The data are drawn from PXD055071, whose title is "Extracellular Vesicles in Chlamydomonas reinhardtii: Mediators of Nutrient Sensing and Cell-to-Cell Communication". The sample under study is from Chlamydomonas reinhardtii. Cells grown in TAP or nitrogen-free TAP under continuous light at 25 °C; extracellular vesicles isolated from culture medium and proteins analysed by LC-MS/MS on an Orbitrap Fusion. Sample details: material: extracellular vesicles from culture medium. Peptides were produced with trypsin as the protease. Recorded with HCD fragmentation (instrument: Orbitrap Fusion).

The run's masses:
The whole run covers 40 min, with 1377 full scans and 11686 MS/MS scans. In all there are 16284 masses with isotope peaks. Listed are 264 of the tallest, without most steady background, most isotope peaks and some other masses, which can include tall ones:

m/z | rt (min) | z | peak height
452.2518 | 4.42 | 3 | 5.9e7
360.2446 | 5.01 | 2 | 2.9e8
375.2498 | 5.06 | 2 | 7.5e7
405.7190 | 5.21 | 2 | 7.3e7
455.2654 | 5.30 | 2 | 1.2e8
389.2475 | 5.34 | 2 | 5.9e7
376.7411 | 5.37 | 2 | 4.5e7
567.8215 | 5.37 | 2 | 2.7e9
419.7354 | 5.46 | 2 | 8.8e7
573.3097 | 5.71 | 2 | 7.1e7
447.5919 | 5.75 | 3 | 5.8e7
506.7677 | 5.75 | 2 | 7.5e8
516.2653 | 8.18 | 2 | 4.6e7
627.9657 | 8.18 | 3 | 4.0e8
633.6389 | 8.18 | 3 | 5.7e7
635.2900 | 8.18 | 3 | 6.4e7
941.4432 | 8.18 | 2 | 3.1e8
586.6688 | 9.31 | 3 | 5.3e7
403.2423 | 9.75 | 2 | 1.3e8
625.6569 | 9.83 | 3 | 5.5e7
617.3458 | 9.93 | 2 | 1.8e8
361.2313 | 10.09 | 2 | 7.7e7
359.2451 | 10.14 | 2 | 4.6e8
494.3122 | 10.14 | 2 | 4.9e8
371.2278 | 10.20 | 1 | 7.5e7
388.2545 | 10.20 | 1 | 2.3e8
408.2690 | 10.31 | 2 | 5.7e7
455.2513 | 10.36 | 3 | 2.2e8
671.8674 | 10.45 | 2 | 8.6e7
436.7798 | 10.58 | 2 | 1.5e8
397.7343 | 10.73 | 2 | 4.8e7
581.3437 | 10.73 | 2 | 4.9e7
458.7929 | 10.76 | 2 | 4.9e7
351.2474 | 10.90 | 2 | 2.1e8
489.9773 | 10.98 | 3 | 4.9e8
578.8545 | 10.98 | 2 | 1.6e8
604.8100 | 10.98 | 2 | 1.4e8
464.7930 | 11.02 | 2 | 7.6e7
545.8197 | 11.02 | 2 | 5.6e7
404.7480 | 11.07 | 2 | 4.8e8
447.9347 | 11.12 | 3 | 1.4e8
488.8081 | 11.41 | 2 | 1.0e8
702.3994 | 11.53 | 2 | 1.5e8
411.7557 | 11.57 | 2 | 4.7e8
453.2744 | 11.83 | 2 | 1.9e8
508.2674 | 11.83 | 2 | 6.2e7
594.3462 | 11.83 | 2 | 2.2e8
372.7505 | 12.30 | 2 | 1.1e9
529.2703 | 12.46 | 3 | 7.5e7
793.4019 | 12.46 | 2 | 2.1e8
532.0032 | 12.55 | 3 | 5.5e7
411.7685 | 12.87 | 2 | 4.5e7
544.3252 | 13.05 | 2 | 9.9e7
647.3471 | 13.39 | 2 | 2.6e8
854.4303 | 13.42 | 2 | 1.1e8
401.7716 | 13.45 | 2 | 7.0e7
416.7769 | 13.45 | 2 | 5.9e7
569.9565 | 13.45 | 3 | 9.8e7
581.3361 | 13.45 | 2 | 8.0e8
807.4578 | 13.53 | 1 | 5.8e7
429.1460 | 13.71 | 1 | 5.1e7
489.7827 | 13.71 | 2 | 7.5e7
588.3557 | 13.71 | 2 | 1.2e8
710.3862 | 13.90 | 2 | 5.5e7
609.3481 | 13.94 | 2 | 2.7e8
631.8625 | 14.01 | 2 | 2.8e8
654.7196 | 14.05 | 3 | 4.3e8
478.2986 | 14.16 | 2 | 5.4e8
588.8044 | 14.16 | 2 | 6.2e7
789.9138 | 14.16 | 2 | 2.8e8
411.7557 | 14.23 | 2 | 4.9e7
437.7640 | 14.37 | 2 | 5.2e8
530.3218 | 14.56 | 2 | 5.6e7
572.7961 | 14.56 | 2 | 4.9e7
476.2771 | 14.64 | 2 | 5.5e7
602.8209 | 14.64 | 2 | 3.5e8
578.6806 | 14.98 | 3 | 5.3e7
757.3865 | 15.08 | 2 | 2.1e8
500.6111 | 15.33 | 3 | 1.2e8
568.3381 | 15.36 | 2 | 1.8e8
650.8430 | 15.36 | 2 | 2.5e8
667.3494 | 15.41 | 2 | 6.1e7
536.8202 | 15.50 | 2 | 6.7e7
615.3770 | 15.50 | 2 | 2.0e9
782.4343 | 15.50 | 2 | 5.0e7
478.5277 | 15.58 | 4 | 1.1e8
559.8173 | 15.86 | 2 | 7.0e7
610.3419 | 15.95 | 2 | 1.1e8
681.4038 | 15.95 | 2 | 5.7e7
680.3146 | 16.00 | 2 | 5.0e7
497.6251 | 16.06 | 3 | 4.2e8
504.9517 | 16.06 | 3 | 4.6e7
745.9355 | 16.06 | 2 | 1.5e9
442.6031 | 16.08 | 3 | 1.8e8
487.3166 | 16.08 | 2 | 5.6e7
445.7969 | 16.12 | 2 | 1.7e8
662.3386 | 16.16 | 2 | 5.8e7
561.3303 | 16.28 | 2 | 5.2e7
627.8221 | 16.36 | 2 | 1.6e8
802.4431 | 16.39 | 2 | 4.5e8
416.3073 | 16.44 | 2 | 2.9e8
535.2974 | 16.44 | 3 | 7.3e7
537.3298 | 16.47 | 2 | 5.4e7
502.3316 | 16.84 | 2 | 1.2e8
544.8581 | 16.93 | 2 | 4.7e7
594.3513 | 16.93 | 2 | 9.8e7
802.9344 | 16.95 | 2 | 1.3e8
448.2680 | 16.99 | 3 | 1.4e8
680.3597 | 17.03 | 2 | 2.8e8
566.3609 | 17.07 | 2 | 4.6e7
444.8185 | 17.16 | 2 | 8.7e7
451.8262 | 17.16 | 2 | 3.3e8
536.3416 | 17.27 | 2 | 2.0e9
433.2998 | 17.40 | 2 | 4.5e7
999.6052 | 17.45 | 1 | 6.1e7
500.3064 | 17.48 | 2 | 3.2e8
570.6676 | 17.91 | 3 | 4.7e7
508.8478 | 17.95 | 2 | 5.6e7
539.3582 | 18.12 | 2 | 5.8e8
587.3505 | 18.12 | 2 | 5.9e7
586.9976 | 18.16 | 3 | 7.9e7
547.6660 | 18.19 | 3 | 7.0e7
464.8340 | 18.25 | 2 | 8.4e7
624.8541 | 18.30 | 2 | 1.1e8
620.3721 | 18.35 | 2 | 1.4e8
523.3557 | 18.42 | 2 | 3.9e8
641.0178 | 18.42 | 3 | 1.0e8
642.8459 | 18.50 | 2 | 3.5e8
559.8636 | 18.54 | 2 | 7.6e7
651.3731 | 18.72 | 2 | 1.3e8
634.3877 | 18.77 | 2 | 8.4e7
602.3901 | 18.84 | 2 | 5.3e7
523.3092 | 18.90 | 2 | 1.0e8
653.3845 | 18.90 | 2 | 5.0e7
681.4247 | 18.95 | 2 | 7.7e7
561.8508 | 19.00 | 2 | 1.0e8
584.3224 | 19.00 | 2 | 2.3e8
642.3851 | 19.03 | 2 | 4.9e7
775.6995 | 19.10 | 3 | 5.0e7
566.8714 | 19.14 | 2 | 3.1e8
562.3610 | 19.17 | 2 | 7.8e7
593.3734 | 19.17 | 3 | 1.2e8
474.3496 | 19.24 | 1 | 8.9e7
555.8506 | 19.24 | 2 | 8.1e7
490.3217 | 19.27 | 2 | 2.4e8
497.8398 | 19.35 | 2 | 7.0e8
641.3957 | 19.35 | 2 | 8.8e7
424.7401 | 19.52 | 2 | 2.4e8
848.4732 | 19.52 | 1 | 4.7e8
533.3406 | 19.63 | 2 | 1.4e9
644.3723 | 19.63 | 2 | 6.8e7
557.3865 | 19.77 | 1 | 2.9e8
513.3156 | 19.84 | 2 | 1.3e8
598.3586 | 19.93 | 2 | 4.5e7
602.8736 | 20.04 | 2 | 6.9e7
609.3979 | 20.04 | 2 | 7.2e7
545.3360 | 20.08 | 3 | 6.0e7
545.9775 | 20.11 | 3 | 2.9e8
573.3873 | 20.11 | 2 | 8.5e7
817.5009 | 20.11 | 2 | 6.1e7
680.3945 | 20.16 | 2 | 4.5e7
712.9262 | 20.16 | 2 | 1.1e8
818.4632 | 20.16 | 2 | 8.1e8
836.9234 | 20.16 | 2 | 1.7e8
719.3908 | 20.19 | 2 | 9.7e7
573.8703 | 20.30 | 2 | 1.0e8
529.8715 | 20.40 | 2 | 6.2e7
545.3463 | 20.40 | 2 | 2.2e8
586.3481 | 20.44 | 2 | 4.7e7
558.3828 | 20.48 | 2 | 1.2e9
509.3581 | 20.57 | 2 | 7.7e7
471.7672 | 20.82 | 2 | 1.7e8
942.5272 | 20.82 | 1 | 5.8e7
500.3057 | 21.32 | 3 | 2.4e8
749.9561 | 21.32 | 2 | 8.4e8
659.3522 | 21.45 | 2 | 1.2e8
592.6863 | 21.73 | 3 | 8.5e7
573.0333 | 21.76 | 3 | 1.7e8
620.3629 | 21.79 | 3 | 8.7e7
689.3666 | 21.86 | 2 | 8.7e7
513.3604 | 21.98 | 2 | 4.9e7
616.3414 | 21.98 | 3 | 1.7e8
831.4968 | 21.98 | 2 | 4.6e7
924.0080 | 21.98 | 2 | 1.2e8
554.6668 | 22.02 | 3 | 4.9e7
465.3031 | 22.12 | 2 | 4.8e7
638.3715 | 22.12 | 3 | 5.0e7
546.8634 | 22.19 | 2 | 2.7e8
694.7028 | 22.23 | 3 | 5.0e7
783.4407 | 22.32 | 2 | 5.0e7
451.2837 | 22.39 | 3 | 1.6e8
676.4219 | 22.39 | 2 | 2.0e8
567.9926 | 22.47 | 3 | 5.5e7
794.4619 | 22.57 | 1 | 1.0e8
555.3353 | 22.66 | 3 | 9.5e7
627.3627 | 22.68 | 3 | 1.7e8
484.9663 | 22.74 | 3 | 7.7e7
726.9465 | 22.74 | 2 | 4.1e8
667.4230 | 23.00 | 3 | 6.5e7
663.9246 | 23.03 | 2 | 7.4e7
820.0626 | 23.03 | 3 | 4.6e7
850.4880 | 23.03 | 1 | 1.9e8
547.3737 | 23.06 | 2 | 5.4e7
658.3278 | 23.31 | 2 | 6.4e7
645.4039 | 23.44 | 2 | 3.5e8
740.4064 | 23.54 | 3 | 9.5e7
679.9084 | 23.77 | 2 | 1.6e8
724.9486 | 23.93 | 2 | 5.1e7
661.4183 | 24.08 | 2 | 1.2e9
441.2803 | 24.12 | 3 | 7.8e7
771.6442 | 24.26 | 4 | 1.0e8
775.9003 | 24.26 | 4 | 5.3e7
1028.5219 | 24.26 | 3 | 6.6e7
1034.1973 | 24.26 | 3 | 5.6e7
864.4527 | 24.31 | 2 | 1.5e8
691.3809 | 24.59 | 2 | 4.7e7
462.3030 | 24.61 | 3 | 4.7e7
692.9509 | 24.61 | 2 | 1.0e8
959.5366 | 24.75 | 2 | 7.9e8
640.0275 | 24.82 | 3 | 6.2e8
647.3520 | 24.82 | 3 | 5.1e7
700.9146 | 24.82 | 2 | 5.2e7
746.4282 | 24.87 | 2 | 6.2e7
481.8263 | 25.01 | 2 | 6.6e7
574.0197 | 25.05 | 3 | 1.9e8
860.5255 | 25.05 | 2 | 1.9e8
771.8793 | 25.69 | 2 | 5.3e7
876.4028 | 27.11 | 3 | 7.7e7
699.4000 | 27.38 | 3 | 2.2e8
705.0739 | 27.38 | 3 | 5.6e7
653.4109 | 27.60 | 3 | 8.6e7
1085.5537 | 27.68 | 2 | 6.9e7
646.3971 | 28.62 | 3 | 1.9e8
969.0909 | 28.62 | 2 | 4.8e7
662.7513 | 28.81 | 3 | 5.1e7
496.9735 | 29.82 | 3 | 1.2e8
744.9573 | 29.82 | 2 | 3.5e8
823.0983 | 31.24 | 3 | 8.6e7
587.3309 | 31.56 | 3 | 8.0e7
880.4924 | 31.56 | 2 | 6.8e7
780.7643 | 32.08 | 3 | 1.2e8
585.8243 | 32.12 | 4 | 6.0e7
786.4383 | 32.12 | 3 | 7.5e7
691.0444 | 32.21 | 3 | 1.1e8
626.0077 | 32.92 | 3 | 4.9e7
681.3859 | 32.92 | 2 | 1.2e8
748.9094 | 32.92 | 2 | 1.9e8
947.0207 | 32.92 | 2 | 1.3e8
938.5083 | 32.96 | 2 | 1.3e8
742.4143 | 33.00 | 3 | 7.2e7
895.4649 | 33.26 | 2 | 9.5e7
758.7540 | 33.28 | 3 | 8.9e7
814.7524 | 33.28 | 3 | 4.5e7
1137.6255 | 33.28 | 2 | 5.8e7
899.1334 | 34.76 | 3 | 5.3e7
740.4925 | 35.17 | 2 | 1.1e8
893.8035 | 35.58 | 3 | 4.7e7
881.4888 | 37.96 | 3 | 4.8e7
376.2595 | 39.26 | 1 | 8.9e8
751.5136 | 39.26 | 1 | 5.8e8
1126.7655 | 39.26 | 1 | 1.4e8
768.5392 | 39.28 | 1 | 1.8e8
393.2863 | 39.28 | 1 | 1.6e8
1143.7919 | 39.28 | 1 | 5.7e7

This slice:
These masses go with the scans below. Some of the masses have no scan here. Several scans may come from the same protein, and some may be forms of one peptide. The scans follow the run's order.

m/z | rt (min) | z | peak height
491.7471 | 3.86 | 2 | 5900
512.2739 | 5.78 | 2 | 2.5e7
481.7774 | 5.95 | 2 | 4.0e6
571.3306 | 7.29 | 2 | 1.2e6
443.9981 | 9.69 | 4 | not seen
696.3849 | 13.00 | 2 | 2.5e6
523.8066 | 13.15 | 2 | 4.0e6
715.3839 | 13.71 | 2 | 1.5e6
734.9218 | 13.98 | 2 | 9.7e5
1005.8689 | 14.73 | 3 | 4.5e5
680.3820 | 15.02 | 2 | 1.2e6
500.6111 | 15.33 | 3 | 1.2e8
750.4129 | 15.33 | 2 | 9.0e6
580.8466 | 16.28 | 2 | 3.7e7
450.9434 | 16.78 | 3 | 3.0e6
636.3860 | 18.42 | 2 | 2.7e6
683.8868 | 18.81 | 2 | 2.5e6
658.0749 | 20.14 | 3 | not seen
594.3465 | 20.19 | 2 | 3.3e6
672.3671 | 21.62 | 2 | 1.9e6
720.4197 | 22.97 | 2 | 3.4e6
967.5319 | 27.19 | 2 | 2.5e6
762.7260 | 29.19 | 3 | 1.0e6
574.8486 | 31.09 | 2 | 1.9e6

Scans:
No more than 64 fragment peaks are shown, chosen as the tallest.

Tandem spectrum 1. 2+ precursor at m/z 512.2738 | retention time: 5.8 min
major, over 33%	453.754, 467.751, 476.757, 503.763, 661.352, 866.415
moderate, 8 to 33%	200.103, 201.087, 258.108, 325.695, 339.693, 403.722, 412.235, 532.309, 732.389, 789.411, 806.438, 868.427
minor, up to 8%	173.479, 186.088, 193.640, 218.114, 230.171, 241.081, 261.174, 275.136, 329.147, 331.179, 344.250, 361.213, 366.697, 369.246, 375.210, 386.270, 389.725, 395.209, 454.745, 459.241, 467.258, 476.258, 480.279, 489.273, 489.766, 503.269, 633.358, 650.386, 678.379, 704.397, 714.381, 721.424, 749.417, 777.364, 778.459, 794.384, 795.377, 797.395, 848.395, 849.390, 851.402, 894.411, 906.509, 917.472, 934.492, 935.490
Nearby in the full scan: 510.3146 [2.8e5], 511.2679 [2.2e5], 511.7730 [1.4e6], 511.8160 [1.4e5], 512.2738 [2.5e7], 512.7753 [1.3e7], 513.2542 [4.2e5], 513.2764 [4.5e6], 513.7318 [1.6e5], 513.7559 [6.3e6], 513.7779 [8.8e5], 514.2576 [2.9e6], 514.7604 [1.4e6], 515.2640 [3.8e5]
Peak identities: 186.09 -> internal GQ, 200.10 -> y2-H2O, 201.09 -> y2-NH3, 218.11 -> y2, 230.17 -> whole tag, 258.11 -> y3-NH3, 275.14 -> y3, 329.15 -> y4-NH3, 366.70 -> b4-NH3^2, 375.21 -> b4^2, 386.27 -> b1, 395.21 -> b5-NH3^2, 403.72 -> b5^2, 459.24 -> b6-NH3^2, 467.75 -> b6^2, 503.27 -> parent-H2O^2, 503.76 -> parent-NH3^2, 532.31 -> b2-NH3, 650.39 -> a3, 661.35 -> b3-NH3, 678.38 -> b3, 721.42 -> a4, 732.39 -> b4-NH3, 749.42 -> b4, 789.41 -> b5-NH3, 806.44 -> b5, 917.47 -> b6-NH3, 934.49 -> b6
Peptide matches:
- (+229.16)-RYEAGQA (very strong)
Source protein: 40S ribosomal protein S4 (CHLRE_06g308250v5, A8IMP6)

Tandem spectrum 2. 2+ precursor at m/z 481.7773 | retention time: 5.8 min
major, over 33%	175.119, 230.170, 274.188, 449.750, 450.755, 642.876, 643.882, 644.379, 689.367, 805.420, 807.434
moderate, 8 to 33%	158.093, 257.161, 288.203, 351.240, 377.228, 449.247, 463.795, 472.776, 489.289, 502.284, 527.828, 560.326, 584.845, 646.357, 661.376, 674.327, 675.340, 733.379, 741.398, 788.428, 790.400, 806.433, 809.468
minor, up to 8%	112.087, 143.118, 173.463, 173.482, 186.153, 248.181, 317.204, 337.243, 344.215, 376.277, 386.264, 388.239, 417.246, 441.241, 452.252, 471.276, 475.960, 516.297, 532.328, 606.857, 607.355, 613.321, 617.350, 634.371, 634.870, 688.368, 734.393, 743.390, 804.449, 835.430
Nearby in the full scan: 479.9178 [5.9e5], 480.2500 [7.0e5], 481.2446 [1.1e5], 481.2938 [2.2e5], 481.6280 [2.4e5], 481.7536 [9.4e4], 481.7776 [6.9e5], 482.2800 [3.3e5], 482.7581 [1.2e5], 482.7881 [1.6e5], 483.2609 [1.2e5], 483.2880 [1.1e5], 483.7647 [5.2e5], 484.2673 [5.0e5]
Peak identities: 112.09 -> R-NH3 immonium, 158.09 -> y1-NH3, 175.12 -> y1, 230.17 -> whole tag, 257.16 -> y2-NH3, 274.19 -> y2, 317.20 -> b1, 388.24 -> b2, 471.28 -> b3-H2O, 472.78 -> parent-H2O^2, 489.29 -> b3, 532.33 -> a4, 560.33 -> b4, 646.36 -> y6, 661.38 -> a5, 689.37 -> b5, 788.43 -> b6
Peptide matches:
- (+229.16)-SATAEVR (moderate)
Source protein: Uncharacterized protein (CHLRE_10g418800v5, A0A2K3D8Z7), if the peptide is right

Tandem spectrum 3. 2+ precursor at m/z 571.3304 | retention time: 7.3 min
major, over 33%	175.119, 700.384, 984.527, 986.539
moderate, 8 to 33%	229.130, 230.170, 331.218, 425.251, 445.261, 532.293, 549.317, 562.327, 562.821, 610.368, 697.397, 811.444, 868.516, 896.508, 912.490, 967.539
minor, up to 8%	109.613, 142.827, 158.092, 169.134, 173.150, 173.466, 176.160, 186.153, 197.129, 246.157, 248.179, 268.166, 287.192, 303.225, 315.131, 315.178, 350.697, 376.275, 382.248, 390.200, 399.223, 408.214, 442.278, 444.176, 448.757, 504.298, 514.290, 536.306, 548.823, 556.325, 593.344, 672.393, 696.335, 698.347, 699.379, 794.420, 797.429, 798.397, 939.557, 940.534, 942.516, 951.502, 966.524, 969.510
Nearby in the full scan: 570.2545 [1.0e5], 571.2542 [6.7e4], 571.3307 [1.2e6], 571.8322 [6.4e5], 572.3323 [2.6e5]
Peak identities: 158.09 -> y1-NH3, 169.13 -> internal PV-CO, 175.12 -> y1, 197.13 -> internal PV, 229.13 -> y2-NH3, 230.17 -> whole tag, 246.16 -> y2, 268.17 -> internal APV, 303.23 -> a1, 331.22 -> b1, 425.25 -> y4-NH3, 442.28 -> y4, 445.26 -> b2, 504.30 -> a3, 532.29 -> b3, 562.33 -> parent-H2O^2, 562.82 -> parent-NH3^2, 593.34 -> y6-NH3, 610.37 -> y6, 672.39 -> a5, 697.40 -> y7, 700.38 -> b5, 794.42 -> y8-NH3, 797.43 -> b6, 811.44 -> y8, 868.52 -> a7, 896.51 -> b7, 967.54 -> b8
Peptide matches:
- (+229.16)-TNSPAPVAR (very strong)
Source protein: Uncharacterized protein (CHLRE_09g399701v5, A0A2K3DEX7)

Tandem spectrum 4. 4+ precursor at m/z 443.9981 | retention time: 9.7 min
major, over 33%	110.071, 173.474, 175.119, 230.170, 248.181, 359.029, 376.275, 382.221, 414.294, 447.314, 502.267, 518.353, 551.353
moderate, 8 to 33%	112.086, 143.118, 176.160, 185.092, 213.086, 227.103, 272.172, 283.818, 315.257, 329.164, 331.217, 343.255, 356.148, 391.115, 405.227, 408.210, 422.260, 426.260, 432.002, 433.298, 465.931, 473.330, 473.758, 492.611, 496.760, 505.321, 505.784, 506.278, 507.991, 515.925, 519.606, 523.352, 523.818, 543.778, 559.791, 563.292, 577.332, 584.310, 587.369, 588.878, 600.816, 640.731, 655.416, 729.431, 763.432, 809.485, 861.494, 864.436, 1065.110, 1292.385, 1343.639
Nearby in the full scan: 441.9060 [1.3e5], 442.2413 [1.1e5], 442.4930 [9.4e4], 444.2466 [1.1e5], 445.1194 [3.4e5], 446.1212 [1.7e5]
Peak identities: 110.07 -> H immonium, 230.17 -> whole tag, 315.26 -> a1, 343.26 -> b1, 356.15 -> internal PEE, 376.28 -> y1, 382.22 -> b5^2, 408.21 -> y9^3, 414.29 -> b2, 447.31 -> y2, 505.78 -> y7^2, 518.35 -> y3, 523.35 -> a3, 551.35 -> b3, 559.79 -> b8^2, 563.29 -> y8^2, 655.42 -> y4, 763.43 -> b5
Peptide matches:
- (+229.16)-LAHPDPEEHAAK(+229.16) (very strong)
Source protein: TROVE domain-containing protein (CHLRE_17g726850v5, A0A2K3CQP7)

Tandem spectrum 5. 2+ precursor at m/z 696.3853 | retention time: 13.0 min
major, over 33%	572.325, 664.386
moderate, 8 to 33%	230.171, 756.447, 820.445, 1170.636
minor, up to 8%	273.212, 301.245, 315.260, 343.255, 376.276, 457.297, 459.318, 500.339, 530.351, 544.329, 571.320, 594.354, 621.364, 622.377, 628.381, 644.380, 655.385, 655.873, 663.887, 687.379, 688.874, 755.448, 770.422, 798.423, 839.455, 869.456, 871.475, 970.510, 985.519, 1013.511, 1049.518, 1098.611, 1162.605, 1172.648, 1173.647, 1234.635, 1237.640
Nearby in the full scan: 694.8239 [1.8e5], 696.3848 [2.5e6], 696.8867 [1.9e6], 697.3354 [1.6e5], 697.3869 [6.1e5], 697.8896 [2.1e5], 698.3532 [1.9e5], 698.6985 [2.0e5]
Peak identities: 230.17 -> whole tag, 315.26 -> a1, 343.26 -> b1, 376.28 -> y1, 457.30 -> b2, 530.35 -> y3-CH4SO, 544.33 -> a3, 572.33 -> b3, 594.35 -> y3, 664.39 -> parent-CH4SO^2, 687.38 -> parent-H2O^2, 756.45 -> y5-CH4SO, 770.42 -> a5, 798.42 -> b5, 820.45 -> y5, 869.46 -> b6, 871.48 -> y6-CH4SO, 985.52 -> y7-CH4SO, 1049.52 -> y7
Peptide matches:
- (+229.16)-LNDPEAM(+15.99)K(+229.16) (very strong)
Source protein: Uncharacterized protein (CHLRE_21g752647v5, A0A2K3CNA5)

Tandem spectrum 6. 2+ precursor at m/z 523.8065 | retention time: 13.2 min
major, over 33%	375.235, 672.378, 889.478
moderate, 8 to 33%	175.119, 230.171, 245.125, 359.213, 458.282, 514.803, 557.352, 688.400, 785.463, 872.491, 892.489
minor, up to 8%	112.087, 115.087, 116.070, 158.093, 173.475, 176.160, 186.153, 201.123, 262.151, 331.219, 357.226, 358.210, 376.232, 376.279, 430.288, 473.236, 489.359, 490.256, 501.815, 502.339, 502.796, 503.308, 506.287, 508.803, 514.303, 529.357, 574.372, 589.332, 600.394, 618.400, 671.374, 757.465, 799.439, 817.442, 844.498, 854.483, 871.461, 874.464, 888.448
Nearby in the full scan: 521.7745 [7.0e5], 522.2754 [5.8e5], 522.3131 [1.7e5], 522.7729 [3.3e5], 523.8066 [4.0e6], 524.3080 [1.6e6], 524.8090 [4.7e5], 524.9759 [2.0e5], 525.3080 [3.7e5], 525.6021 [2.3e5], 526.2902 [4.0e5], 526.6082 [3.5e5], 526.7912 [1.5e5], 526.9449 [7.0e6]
Peak identities: 112.09 -> R-NH3 immonium, 158.09 -> y1-NH3, 175.12 -> y1, 201.12 -> internal IS, 230.17 -> whole tag, 245.13 -> y2-NH3, 262.15 -> y2, 331.22 -> a1, 357.23 -> y3-H2O, 358.21 -> y3-NH3, 359.21 -> b1, 375.24 -> y3, 430.29 -> a2, 458.28 -> b2, 473.24 -> y4-NH3, 514.80 -> parent-H2O^2, 529.36 -> a3, 557.35 -> b3, 589.33 -> y5, 671.37 -> y6-NH3, 672.38 -> b4, 688.40 -> y6, 757.47 -> a5, 785.46 -> b5, 844.50 -> a6, 854.48 -> b6-H2O, 872.49 -> b6
Peptide matches:
- (+229.16)-EVVDISR (very strong)
Source protein: TROVE domain-containing protein (CHLRE_17g726850v5, A0A2K3CQP7)

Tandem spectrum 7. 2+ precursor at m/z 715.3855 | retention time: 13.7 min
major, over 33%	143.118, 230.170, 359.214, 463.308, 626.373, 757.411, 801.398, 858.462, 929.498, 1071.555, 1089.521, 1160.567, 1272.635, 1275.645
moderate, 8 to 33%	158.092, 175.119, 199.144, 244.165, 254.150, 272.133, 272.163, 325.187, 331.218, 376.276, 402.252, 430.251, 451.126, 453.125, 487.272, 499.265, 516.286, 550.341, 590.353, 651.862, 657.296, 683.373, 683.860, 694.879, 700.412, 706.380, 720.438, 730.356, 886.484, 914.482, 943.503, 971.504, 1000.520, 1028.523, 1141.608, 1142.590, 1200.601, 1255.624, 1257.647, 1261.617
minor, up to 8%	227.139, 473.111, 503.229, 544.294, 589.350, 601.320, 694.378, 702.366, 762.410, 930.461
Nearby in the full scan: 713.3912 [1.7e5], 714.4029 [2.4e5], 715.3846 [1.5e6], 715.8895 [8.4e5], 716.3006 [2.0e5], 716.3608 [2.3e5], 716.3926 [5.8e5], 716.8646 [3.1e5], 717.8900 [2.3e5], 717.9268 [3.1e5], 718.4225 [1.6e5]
Peak identities: 158.09 -> y1-NH3, 175.12 -> y1, 230.17 -> whole tag, 272.13 -> y3-NH3, 331.22 -> a1, 359.21 -> b1, 402.25 -> y4, 430.25 -> b2, 487.27 -> b3, 499.27 -> y6-NH3, 516.29 -> y6, 544.29 -> b4, 601.32 -> b5, 700.41 -> y8, 702.37 -> a6, 706.38 -> parent-H2O^2, 730.36 -> b6, 801.40 -> b7, 886.48 -> y10, 914.48 -> b8, 943.50 -> y11, 971.50 -> b9, 1000.52 -> y12, 1028.52 -> b10, 1071.56 -> y13, 1141.61 -> b11
Peptide matches:
- (+229.16)-EAGGGEALGGLGGR (very strong)
Source protein: TROVE domain-containing protein (CHLRE_17g726850v5, A0A2K3CQP7)

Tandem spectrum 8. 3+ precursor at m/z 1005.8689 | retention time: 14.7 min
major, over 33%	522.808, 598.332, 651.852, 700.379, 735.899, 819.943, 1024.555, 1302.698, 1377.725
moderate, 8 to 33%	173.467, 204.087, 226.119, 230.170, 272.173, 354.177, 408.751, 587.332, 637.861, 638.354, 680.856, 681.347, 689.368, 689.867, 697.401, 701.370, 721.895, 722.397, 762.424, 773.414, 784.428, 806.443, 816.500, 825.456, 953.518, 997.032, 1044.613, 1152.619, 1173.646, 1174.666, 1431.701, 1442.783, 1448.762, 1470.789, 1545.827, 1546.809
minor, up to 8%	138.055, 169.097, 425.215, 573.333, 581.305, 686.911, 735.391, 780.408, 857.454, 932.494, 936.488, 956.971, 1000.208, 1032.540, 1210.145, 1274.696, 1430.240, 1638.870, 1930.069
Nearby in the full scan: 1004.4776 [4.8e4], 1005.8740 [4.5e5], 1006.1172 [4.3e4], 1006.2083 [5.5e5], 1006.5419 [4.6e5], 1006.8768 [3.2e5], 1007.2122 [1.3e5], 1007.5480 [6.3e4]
Peak identities: 169.10 -> internal PA, 226.12 -> internal PQ, 230.17 -> whole tag, 272.17 -> y2, 354.18 -> internal PQQ, 408.75 -> b4^2, 425.22 -> internal APQQ, 522.81 -> b6^2, 581.31 -> y5-NH3, 587.33 -> b7^2, 598.33 -> y5, 651.85 -> b8^2, 680.86 -> y12-NH3^2, 689.37 -> y12^2, 689.87 -> y12^2+i, 697.40 -> y6, 700.38 -> b9^2, 735.90 -> b10^2, 773.41 -> y14^2, 784.43 -> b11^2, 816.50 -> b4, 819.94 -> b12^2, 825.46 -> y7, 857.45 -> y16^2, 932.49 -> b14^2, 936.49 -> y8-NH3, 953.52 -> y8, 1024.56 -> y9, 1044.61 -> b6, 1152.62 -> y10, 1173.65 -> b7, 1274.70 -> a8, 1302.70 -> b8, 1377.73 -> y12, 1442.78 -> a10, 1448.76 -> y13, 1470.79 -> b10, 1545.83 -> y14, 1638.87 -> b12
Peptide matches:
- (+229.16)-GGK(+229.16)DLDEEPAPAPQQAQQVPTQPR (very strong)
Source protein: Uncharacterized protein (CHLRE_09g399701v5, A0A2K3DEX7)

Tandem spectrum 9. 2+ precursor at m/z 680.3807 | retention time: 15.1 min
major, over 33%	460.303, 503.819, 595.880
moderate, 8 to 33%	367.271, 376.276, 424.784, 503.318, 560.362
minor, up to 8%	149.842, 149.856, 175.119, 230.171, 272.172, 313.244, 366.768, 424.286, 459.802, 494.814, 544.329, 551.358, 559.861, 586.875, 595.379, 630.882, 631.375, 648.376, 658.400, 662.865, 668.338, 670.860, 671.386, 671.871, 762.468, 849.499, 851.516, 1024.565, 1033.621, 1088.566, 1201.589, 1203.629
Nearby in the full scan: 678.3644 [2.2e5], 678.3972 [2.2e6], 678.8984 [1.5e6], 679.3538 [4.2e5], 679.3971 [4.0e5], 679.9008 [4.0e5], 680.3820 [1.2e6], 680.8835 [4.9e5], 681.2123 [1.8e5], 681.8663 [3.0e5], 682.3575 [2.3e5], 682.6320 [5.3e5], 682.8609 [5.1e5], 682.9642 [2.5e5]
Peak identities: no assignments
Peptide matches: no peptide assigned

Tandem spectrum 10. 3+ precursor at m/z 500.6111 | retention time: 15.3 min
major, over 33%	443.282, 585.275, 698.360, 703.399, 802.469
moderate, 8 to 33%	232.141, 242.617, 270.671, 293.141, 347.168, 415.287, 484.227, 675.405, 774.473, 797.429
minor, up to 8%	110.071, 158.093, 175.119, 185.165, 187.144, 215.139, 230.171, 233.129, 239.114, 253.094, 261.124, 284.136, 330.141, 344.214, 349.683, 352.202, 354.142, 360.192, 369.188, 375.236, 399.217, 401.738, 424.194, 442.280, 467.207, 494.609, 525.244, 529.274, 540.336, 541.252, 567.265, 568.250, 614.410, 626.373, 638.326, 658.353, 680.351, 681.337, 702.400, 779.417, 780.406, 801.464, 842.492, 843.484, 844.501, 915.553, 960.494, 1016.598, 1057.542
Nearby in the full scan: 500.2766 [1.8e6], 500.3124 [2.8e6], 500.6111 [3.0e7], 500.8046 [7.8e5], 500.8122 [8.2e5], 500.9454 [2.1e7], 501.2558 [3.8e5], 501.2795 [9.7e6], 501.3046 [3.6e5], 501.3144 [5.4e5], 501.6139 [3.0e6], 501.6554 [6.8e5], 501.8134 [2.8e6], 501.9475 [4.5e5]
Peak identities: 110.07 -> H immonium, 158.09 -> y1-NH3, 175.12 -> y1, 187.14 -> internal IT-CO, 215.14 -> internal IT, 230.17 -> whole tag, 232.14 -> y2, 233.13 -> internal PY-CO, 239.11 -> internal TH, 242.62 -> y4^2, 253.09 -> internal HD, 261.12 -> internal PY, 284.14 -> y5-H2O^2, 293.14 -> y5^2, 330.14 -> y3-NH3, 344.21 -> b2, 347.17 -> y3, 349.68 -> y6^2, 354.14 -> internal THD, 360.19 -> internal VPY, 399.22 -> y7^2, 415.29 -> a3, 443.28 -> b3, 484.23 -> y4, 494.61 -> parent-H2O^3, 529.27 -> y9^2, 540.34 -> b4, 567.27 -> y5-H2O, 568.25 -> y5-NH3, 585.28 -> y5, 675.41 -> a5, 680.35 -> y6-H2O, 681.34 -> y6-NH3, 698.36 -> y6, 703.40 -> b5, 774.47 -> a6, 779.42 -> y7-H2O, 780.41 -> y7-NH3, 797.43 -> y7, 802.47 -> b6, 915.55 -> b7, 960.49 -> y8, 1016.60 -> b8, 1057.54 -> y9
Peptide matches:
- (+229.16)-GGVPYVITHDGR (very strong)
Source protein: 40S ribosomal protein S4 (CHLRE_06g308250v5, A8IMP6)

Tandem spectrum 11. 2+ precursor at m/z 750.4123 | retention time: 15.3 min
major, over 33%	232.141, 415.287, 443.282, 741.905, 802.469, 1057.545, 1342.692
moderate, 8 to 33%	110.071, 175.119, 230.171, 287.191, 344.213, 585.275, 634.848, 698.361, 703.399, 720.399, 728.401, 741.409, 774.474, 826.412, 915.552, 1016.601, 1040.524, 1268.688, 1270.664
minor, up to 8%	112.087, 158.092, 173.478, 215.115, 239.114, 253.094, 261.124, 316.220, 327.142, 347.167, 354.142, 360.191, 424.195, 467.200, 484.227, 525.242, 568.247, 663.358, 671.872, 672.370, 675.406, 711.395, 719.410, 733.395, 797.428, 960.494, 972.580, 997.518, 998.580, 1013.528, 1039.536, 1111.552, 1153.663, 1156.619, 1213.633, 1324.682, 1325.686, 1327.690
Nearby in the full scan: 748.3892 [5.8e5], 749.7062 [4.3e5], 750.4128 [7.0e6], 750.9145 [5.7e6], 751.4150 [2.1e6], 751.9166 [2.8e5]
Same neutral mass as scan 10, in a different charge state and at about the same time. Recurring here: that scan's y2, y3, y4, y5, y6, y7, y8 and y9.
Peak identities: 110.07 -> H immonium, 112.09 -> R-NH3 immonium, 158.09 -> y1-NH3, 175.12 -> y1, 215.12 -> y2-NH3, 230.17 -> whole tag, 232.14 -> y2, 239.11 -> internal TH, 253.09 -> internal HD, 261.12 -> internal PY, 287.19 -> b1, 316.22 -> a2, 344.21 -> b2, 347.17 -> y3, 354.14 -> internal THD, 360.19 -> internal VPY, 415.29 -> a3, 443.28 -> b3, 467.20 -> y4-NH3, 484.23 -> y4, 568.25 -> y5-NH3, 585.28 -> y5, 634.85 -> b10^2, 663.36 -> b11^2, 675.41 -> a5, 698.36 -> y6, 703.40 -> b5, 741.41 -> parent-H2O^2, 741.91 -> parent-NH3^2, 774.47 -> a6, 797.43 -> y7, 802.47 -> b6, 915.55 -> b7, 960.49 -> y8, 998.58 -> b8-H2O, 1016.60 -> b8, 1039.54 -> y9-H2O, 1040.52 -> y9-NH3, 1057.55 -> y9, 1153.66 -> b9, 1156.62 -> y10, 1213.63 -> y11, 1268.69 -> b10
Peptide matches:
- (+229.16)-GGVPYVITHDGR (very strong)
Source protein: 40S ribosomal protein S4 (CHLRE_06g308250v5, A8IMP6)

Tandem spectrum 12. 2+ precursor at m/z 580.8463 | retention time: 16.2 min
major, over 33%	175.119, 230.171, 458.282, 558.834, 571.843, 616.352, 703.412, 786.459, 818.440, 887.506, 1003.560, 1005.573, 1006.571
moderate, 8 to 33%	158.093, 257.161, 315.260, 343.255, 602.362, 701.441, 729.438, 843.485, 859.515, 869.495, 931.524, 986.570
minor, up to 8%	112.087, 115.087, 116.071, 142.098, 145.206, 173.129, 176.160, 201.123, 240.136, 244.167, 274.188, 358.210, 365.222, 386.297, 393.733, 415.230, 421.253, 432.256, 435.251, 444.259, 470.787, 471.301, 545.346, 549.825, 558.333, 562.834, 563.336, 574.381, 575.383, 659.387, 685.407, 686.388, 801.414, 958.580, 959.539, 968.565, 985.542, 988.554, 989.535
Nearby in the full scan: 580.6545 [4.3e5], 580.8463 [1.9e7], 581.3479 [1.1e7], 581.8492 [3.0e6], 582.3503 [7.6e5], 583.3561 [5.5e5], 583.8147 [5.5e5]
Peak identities: 112.09 -> R-NH3 immonium, 158.09 -> y1-NH3, 173.13 -> internal TV-CO, 175.12 -> y1, 201.12 -> internal TV, 230.17 -> whole tag, 257.16 -> y2-NH3, 274.19 -> y2, 315.26 -> a1, 343.26 -> b1, 358.21 -> y3-NH3, 415.23 -> y4-NH3, 432.26 -> y4, 458.28 -> b2, 545.35 -> y5, 571.84 -> parent-H2O^2, 602.36 -> y6, 616.35 -> b4, 685.41 -> y7-H2O, 686.39 -> y7-NH3, 701.44 -> a5, 703.41 -> y7, 729.44 -> b5, 786.46 -> b6, 801.41 -> y8-NH3, 818.44 -> y8, 859.52 -> a7, 869.50 -> b7-H2O, 887.51 -> b7, 958.58 -> a8, 968.57 -> b8-H2O, 986.57 -> b8
Peptide matches:
- (+229.16)-IDTGLGTVR (very strong)
Source protein: BAR domain-containing protein (CHLRE_09g392500v5, A8IZS7)

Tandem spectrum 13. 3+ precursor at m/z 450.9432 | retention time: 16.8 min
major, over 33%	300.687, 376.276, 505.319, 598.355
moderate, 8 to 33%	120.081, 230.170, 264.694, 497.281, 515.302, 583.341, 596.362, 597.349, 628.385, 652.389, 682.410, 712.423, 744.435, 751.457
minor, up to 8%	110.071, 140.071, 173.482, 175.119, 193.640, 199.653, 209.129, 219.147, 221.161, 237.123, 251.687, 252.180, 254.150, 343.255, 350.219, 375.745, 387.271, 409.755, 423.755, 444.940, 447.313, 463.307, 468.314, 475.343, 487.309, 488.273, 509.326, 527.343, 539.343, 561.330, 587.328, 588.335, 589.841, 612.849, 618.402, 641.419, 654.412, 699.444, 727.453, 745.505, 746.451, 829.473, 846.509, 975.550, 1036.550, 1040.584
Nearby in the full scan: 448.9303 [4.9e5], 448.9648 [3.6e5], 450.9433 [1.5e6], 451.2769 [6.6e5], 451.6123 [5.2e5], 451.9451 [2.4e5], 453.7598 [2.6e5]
Peak identities: 120.08 -> F immonium, 193.64 -> b1^2, 230.17 -> whole tag, 300.69 -> b3^2, 350.22 -> b4^2, 376.28 -> y1, 423.76 -> b5^2, 444.94 -> parent-H2O^3, 468.31 -> b2-NH3, 487.31 -> y2-H2O, 488.27 -> b6^2, 505.32 -> y2, 583.34 -> b3-NH3, 652.39 -> y3, 682.41 -> b4-NH3, 699.44 -> b4, 751.46 -> y4, 829.47 -> b5-NH3, 846.51 -> b5, 975.55 -> b6
Peptide matches:
- (+229.16)-RVDVFEK(+229.16) (very strong)
Source protein: Bardet-biedl syndrome 7 protein (CHLRE_01g043750v5, A0A2K3E7K9)

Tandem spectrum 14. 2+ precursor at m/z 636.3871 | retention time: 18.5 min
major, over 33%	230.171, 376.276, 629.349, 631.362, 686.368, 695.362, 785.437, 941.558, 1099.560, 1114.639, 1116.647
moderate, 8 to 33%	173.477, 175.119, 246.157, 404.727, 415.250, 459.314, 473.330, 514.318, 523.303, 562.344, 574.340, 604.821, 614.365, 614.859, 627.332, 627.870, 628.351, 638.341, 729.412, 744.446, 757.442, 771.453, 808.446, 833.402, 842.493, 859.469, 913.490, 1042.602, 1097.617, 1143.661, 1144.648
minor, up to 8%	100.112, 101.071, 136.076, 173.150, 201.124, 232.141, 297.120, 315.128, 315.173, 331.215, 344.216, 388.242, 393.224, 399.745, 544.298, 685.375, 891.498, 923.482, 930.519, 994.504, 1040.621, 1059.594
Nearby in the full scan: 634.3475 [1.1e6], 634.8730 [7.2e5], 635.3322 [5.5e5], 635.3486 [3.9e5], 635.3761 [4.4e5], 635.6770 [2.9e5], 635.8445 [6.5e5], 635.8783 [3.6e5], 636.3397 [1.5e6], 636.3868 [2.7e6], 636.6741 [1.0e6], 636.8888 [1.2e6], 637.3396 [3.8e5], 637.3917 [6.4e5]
Peak identities: 175.12 -> y1, 230.17 -> whole tag, 232.14 -> y2, 331.22 -> b1, 388.24 -> b2, 473.33 -> a3, 627.87 -> parent-NH3^2, 729.41 -> b5, 771.45 -> y7, 842.49 -> b6, 941.56 -> b7, 1040.62 -> b8
Peptide matches:
- (+229.16)-TGLNNIVVGR (very strong)
Source protein: Bardet-biedl syndrome 7 protein (CHLRE_01g043750v5, A0A2K3E7K9)

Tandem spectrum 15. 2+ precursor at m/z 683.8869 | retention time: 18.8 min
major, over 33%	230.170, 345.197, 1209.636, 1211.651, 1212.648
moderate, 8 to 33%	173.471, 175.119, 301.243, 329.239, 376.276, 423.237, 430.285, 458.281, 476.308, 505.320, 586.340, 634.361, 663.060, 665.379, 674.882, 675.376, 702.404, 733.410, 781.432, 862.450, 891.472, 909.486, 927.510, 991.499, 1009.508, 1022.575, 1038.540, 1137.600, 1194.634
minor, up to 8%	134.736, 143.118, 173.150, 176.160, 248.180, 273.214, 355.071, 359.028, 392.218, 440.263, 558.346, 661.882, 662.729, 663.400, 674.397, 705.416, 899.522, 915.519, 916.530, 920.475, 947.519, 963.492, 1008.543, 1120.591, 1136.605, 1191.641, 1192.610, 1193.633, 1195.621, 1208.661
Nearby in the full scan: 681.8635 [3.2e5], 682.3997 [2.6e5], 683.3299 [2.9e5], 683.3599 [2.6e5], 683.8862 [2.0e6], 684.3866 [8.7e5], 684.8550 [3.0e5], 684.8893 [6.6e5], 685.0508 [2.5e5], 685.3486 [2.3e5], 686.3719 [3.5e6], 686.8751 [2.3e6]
Peak identities: 230.17 -> whole tag, 345.20 -> b1, 376.28 -> y1, 430.29 -> a2, 458.28 -> b2, 505.32 -> y2, 558.35 -> a3, 586.34 -> b3, 634.36 -> y3, 674.88 -> parent-H2O^2, 675.38 -> parent-NH3^2, 705.42 -> a4, 733.41 -> b4, 781.43 -> y4, 862.45 -> b5, 891.47 -> y5-H2O, 909.49 -> y5, 991.50 -> b6, 1022.58 -> y6
Peptide matches:
- (+229.16)-DIQFEEK(+229.16) (very strong)
Source protein: Uncharacterized protein (CHLRE_07g324400v5, A0A2K3DJ88)

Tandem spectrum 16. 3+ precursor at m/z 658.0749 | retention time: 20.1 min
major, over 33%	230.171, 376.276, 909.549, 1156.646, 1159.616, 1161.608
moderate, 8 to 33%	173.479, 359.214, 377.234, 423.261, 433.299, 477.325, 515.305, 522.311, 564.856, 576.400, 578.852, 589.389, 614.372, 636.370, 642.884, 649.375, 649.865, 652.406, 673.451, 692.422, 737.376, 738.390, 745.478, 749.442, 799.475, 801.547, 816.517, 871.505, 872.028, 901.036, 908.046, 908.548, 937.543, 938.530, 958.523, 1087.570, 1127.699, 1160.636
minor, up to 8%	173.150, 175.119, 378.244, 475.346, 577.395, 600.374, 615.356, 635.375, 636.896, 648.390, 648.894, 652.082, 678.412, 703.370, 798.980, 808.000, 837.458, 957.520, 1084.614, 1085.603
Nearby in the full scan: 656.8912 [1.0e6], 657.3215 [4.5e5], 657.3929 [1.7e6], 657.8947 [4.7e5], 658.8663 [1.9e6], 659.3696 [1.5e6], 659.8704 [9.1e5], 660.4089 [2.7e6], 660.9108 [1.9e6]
Peak identities: 230.17 -> whole tag, 359.21 -> b1, 376.28 -> y1, 423.26 -> b3^2, 475.35 -> y2, 522.31 -> b5^2, 578.85 -> b6^2, 589.39 -> y3, 614.37 -> b7^2, 642.88 -> b8^2, 652.41 -> parent-NH3^3, 692.42 -> b9^2, 745.48 -> y5, 749.44 -> b10^2, 798.98 -> b11^2, 799.48 -> b11^2+i, 816.52 -> y6, 1127.70 -> y9
Peptide matches:
- (+229.16)-EEK(+229.16)PTLAGVNVK(+229.16) (very strong)
Source protein: Uncharacterized protein (CHLRE_06g298350v5, A8IP37)

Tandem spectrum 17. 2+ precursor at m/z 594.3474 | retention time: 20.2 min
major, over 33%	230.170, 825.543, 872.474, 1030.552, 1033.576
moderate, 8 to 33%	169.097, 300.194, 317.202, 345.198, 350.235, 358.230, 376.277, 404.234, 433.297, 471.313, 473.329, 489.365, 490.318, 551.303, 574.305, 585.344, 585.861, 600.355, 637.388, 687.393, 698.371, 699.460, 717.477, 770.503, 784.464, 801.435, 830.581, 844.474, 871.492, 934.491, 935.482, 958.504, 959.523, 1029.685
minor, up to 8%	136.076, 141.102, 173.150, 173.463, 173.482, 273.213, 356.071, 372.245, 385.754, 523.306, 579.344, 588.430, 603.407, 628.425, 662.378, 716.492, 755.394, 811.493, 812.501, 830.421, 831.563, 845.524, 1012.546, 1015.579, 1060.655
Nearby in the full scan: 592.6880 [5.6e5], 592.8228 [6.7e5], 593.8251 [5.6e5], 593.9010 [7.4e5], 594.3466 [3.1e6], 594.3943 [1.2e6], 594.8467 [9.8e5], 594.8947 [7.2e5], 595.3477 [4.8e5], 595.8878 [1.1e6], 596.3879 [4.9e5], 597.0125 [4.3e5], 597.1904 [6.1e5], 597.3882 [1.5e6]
Peak identities: 230.17 -> whole tag, 317.20 -> b1, 376.28 -> y1, 404.23 -> b2, 433.30 -> y2, 490.32 -> y3, 523.31 -> a3, 551.30 -> b3, 585.34 -> parent-H2O^2, 637.39 -> y4, 698.37 -> b4, 755.39 -> b5, 871.49 -> y6
Peptide matches:
- (+229.16)-SSFFGGK(+229.16) (very strong)
Source protein: SM/Sec1-family protein (CHLRE_11g467699v5, A0A2K3D7R4)

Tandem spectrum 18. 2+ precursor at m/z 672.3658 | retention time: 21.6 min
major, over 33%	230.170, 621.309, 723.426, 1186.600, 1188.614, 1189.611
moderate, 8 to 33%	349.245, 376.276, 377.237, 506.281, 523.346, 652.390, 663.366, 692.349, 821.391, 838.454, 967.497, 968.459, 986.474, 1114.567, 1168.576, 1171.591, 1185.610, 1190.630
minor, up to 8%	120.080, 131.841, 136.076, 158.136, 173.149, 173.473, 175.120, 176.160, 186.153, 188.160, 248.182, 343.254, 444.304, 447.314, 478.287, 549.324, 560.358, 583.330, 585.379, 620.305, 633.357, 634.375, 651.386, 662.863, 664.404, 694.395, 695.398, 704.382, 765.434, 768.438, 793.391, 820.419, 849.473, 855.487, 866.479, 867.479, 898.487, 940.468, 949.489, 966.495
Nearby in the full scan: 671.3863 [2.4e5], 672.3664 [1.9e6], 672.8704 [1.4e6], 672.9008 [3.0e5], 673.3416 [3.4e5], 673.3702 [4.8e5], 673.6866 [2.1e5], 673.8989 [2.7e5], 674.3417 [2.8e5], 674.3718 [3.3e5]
Peak identities: 120.08 -> F immonium, 230.17 -> whole tag, 349.25 -> a1, 376.28 -> y1, 377.24 -> b1, 478.29 -> a2, 506.28 -> b2, 523.35 -> y2, 621.31 -> b3, 634.38 -> y3-H2O, 652.39 -> y3, 663.37 -> parent-H2O^2, 692.35 -> b4, 723.43 -> y4, 793.39 -> a5, 821.39 -> b5, 838.45 -> y5, 940.47 -> a6, 949.49 -> y6-H2O, 967.50 -> y6, 968.46 -> b6
Peptide matches:
- (+229.16)-FEDAEFK(+229.16) (very strong)
Source protein: BAR domain-containing protein (CHLRE_09g392500v5, A8IZS7)

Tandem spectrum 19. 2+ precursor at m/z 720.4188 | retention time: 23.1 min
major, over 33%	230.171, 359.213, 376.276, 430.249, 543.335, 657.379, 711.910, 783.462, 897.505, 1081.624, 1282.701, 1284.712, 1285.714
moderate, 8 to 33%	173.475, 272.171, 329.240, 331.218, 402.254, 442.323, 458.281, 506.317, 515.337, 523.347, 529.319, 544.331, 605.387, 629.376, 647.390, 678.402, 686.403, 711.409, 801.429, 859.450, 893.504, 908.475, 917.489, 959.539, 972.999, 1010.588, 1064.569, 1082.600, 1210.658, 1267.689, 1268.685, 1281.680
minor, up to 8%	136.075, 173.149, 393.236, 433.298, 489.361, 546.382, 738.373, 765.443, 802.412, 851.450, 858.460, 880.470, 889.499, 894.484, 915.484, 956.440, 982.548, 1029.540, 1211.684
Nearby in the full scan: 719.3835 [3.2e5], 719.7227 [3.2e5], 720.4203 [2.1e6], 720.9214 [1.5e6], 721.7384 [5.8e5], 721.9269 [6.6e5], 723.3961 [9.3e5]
Peak identities: 136.08 -> Y immonium, 230.17 -> whole tag, 331.22 -> a1, 359.21 -> b1, 376.28 -> y1, 402.25 -> a2, 430.25 -> b2, 506.32 -> y2-NH3, 515.34 -> a3, 523.35 -> y2, 543.34 -> b3, 657.38 -> b4, 686.40 -> y3, 711.41 -> parent-H2O^2, 711.91 -> parent-NH3^2, 783.46 -> y4, 880.47 -> y5-NH3, 889.50 -> a6, 897.51 -> y5, 917.49 -> b6, 1010.59 -> y6, 1064.57 -> b7, 1081.62 -> y7
Peptide matches:
- (+229.16)-EAINPYFK(+229.16) (very strong)
Source protein: Uncharacterized protein (CHLRE_06g298350v5, A8IP37)

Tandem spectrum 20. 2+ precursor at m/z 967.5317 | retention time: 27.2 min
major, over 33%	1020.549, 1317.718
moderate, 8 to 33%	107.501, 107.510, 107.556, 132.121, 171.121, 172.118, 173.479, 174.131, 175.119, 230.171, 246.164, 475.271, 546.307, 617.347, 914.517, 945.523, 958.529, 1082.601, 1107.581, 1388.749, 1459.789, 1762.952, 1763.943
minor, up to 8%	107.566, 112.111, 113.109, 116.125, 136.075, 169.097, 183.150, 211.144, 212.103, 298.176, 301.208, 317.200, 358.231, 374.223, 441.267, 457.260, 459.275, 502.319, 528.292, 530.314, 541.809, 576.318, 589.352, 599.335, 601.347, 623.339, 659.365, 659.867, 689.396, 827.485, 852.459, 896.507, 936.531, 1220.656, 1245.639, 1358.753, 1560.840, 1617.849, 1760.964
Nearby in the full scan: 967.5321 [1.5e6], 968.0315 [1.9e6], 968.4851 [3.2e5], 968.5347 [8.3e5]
Peak identities: 175.12 -> y1, 230.17 -> whole tag, 317.20 -> b1, 441.27 -> b3-H2O, 459.28 -> b3, 528.29 -> b4-H2O, 546.31 -> b4, 589.35 -> a5, 599.34 -> b5-H2O, 617.35 -> b5, 623.34 -> b11^2, 659.37 -> y11^2, 659.87 -> y11^2+i, 945.52 -> b8, 958.53 -> parent-H2O^2, 1317.72 -> y11, 1358.75 -> b12, 1388.75 -> y12, 1617.85 -> y15
Peptide matches:
- (+229.16)-SAASARTARSGLNWTR (moderate)
Source protein: SM/Sec1-family protein (CHLRE_11g467699v5, A0A2K3D7R4), if the peptide is right

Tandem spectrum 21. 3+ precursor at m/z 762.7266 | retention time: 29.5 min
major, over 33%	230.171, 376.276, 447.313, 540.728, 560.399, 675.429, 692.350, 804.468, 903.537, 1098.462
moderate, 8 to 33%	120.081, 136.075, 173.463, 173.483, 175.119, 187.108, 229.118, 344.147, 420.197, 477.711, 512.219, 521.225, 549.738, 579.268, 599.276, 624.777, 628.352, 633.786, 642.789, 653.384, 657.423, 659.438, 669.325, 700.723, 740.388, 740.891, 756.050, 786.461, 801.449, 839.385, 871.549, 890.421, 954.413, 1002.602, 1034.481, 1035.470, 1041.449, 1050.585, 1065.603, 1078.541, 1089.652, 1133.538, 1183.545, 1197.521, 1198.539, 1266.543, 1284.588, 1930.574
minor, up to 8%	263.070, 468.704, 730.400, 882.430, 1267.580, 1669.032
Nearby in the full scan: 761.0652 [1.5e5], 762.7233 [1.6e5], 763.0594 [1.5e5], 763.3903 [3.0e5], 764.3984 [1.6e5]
Peak identities: 187.11 -> internal VS, 229.12 -> internal DI, 230.17 -> whole tag, 263.07 -> internal M(+15.99)D, 344.15 -> internal VED, 376.28 -> y1, 447.31 -> y2, 560.40 -> y3, 579.27 -> b3, 628.35 -> b4-CH4SO, 657.42 -> y4-H2O, 675.43 -> y4, 692.35 -> b4, 786.46 -> y5-H2O, 804.47 -> y5, 839.39 -> b5, 890.42 -> b6-CH4SO, 903.54 -> y6, 954.41 -> b6, 1002.60 -> y7, 1041.45 -> b7, 1089.65 -> y8, 1098.46 -> b8, 1133.54 -> b9-CH4SO, 1197.52 -> b9, 1266.54 -> b10-H2O, 1284.59 -> b10
Peptide matches:
- (+229.16)-M(+15.99)SDIM(+15.99)DSGVSVVEDLAK(+229.16) (very strong)
Source protein: SM/Sec1-family protein (CHLRE_11g467699v5, A0A2K3D7R4)

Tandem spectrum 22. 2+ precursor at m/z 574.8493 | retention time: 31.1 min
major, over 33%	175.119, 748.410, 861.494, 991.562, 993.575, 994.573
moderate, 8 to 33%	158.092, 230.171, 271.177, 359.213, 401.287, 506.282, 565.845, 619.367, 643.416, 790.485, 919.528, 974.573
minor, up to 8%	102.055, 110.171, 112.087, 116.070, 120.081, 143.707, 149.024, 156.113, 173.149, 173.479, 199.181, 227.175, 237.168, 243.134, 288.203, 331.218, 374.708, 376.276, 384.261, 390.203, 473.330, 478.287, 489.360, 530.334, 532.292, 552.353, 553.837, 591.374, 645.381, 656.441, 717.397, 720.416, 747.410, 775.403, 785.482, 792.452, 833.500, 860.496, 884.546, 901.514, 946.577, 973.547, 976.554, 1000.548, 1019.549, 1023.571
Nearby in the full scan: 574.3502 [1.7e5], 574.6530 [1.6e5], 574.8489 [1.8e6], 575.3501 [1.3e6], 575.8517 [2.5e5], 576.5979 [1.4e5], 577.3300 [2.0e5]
Peak identities: 102.06 -> E immonium, 112.09 -> R-NH3 immonium, 120.08 -> F immonium, 158.09 -> y1-NH3, 175.12 -> y1, 199.18 -> internal LL-CO, 227.18 -> internal LL, 230.17 -> whole tag, 243.13 -> internal IE, 271.18 -> y2-NH3, 288.20 -> y2, 331.22 -> a1, 359.21 -> b1, 384.26 -> y3-NH3, 390.20 -> internal FIE, 401.29 -> y3, 478.29 -> a2, 506.28 -> b2, 530.33 -> y4, 565.85 -> parent-H2O^2, 591.37 -> a3, 619.37 -> b3, 643.42 -> y5, 720.42 -> a4, 748.41 -> b4, 790.49 -> y6, 833.50 -> a5, 861.49 -> b5, 946.58 -> a6, 974.57 -> b6
Peptide matches:
- (+229.16)-EFIELLR (very strong)
Source protein: Phosphoglycolate phosphatase (CHLRE_10g438100v5, A8IG47)

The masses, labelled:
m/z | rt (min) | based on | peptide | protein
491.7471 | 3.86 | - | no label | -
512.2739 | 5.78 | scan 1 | (+229.16)-RYEAGQA | 40S ribosomal protein S4 (A8IMP6)
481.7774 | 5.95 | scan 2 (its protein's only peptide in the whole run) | (+229.16)-SATAEVR (uncertain) | Uncharacterized protein (A0A2K3D8Z7), if the peptide is right (rests on one peptide)
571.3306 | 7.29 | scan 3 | (+229.16)-TNSPAPVAR | Uncharacterized protein (A0A2K3DEX7)
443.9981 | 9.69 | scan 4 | (+229.16)-LAHPDPEEHAAK(+229.16) | TROVE domain-containing protein (A0A2K3CQP7)
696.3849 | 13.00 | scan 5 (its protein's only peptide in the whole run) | (+229.16)-LNDPEAM(+15.99)K(+229.16) | Uncharacterized protein (A0A2K3CNA5) (rests on one peptide)
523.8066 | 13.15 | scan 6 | (+229.16)-EVVDISR | TROVE domain-containing protein (A0A2K3CQP7)
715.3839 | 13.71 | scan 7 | (+229.16)-EAGGGEALGGLGGR | TROVE domain-containing protein (A0A2K3CQP7)
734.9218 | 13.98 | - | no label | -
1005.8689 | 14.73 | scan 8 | (+229.16)-GGK(+229.16)DLDEEPAPAPQQAQQVPTQPR | Uncharacterized protein (A0A2K3DEX7)
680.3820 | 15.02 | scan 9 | no label | -
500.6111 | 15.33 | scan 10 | (+229.16)-GGVPYVITHDGR | 40S ribosomal protein S4 (A8IMP6)
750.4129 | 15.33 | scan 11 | (+229.16)-GGVPYVITHDGR | 40S ribosomal protein S4 (A8IMP6)
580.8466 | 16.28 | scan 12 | (+229.16)-IDTGLGTVR | BAR domain-containing protein (A8IZS7)
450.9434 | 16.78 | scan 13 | (+229.16)-RVDVFEK(+229.16) | Bardet-biedl syndrome 7 protein (A0A2K3E7K9)
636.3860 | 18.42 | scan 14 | (+229.16)-TGLNNIVVGR | Bardet-biedl syndrome 7 protein (A0A2K3E7K9)
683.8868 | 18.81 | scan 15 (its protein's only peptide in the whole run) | (+229.16)-DIQFEEK(+229.16) | Uncharacterized protein (A0A2K3DJ88) (rests on one peptide)
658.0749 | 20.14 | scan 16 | (+229.16)-EEK(+229.16)PTLAGVNVK(+229.16) | Uncharacterized protein (A8IP37)
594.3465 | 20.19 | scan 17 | (+229.16)-SSFFGGK(+229.16) | SM/Sec1-family protein (A0A2K3D7R4)
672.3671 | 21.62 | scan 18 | (+229.16)-FEDAEFK(+229.16) | BAR domain-containing protein (A8IZS7)
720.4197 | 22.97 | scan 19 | (+229.16)-EAINPYFK(+229.16) | Uncharacterized protein (A8IP37)
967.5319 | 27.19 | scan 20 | (+229.16)-SAASARTARSGLNWTR (uncertain) | SM/Sec1-family protein (A0A2K3D7R4), if the peptide is right
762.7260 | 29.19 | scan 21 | (+229.16)-M(+15.99)SDIM(+15.99)DSGVSVVEDLAK(+229.16) | SM/Sec1-family protein (A0A2K3D7R4)
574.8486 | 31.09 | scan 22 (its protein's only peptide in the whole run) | (+229.16)-EFIELLR | Phosphoglycolate phosphatase (A8IG47) (rests on one peptide)

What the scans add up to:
- Scans 1, 10 and 11: 2 peptides of 40S ribosomal protein S4 (CHLRE_06g308250v5, A8IMP6). These scans cover residues 134-145 and 255-261 of its 261 residues.
- Scans 3 and 8: 2 peptides of Uncharacterized protein (CHLRE_09g399701v5, A0A2K3DEX7). These scans cover residues 291-299 and 693-716 of its 774 residues.
- Scans 4, 6 and 7: 3 peptides of TROVE domain-containing protein (CHLRE_17g726850v5, A0A2K3CQP7). These scans cover residues 95-101, 214-227 and 274-285 of its 805 residues.
- Scans 12 and 18: 2 peptides of BAR domain-containing protein (CHLRE_09g392500v5, A8IZS7). These scans cover residues 60-68 and 190-196 of its 340 residues.
- Scans 13 and 14: 2 peptides of Bardet-biedl syndrome 7 protein (CHLRE_01g043750v5, A0A2K3E7K9). These scans cover residues 114-120 and 259-268 of its 750 residues.
- Scans 16 and 19: 2 peptides of Uncharacterized protein (CHLRE_06g298350v5, A8IP37). These scans cover residues 5-16 and 112-119 of its 425 residues.
- Scans 17 and 21: 2 peptides of SM/Sec1-family protein (CHLRE_11g467699v5, A0A2K3D7R4). These scans cover residues 47-63 and 473-479 of its 629 residues. Scan 20 may belong here too.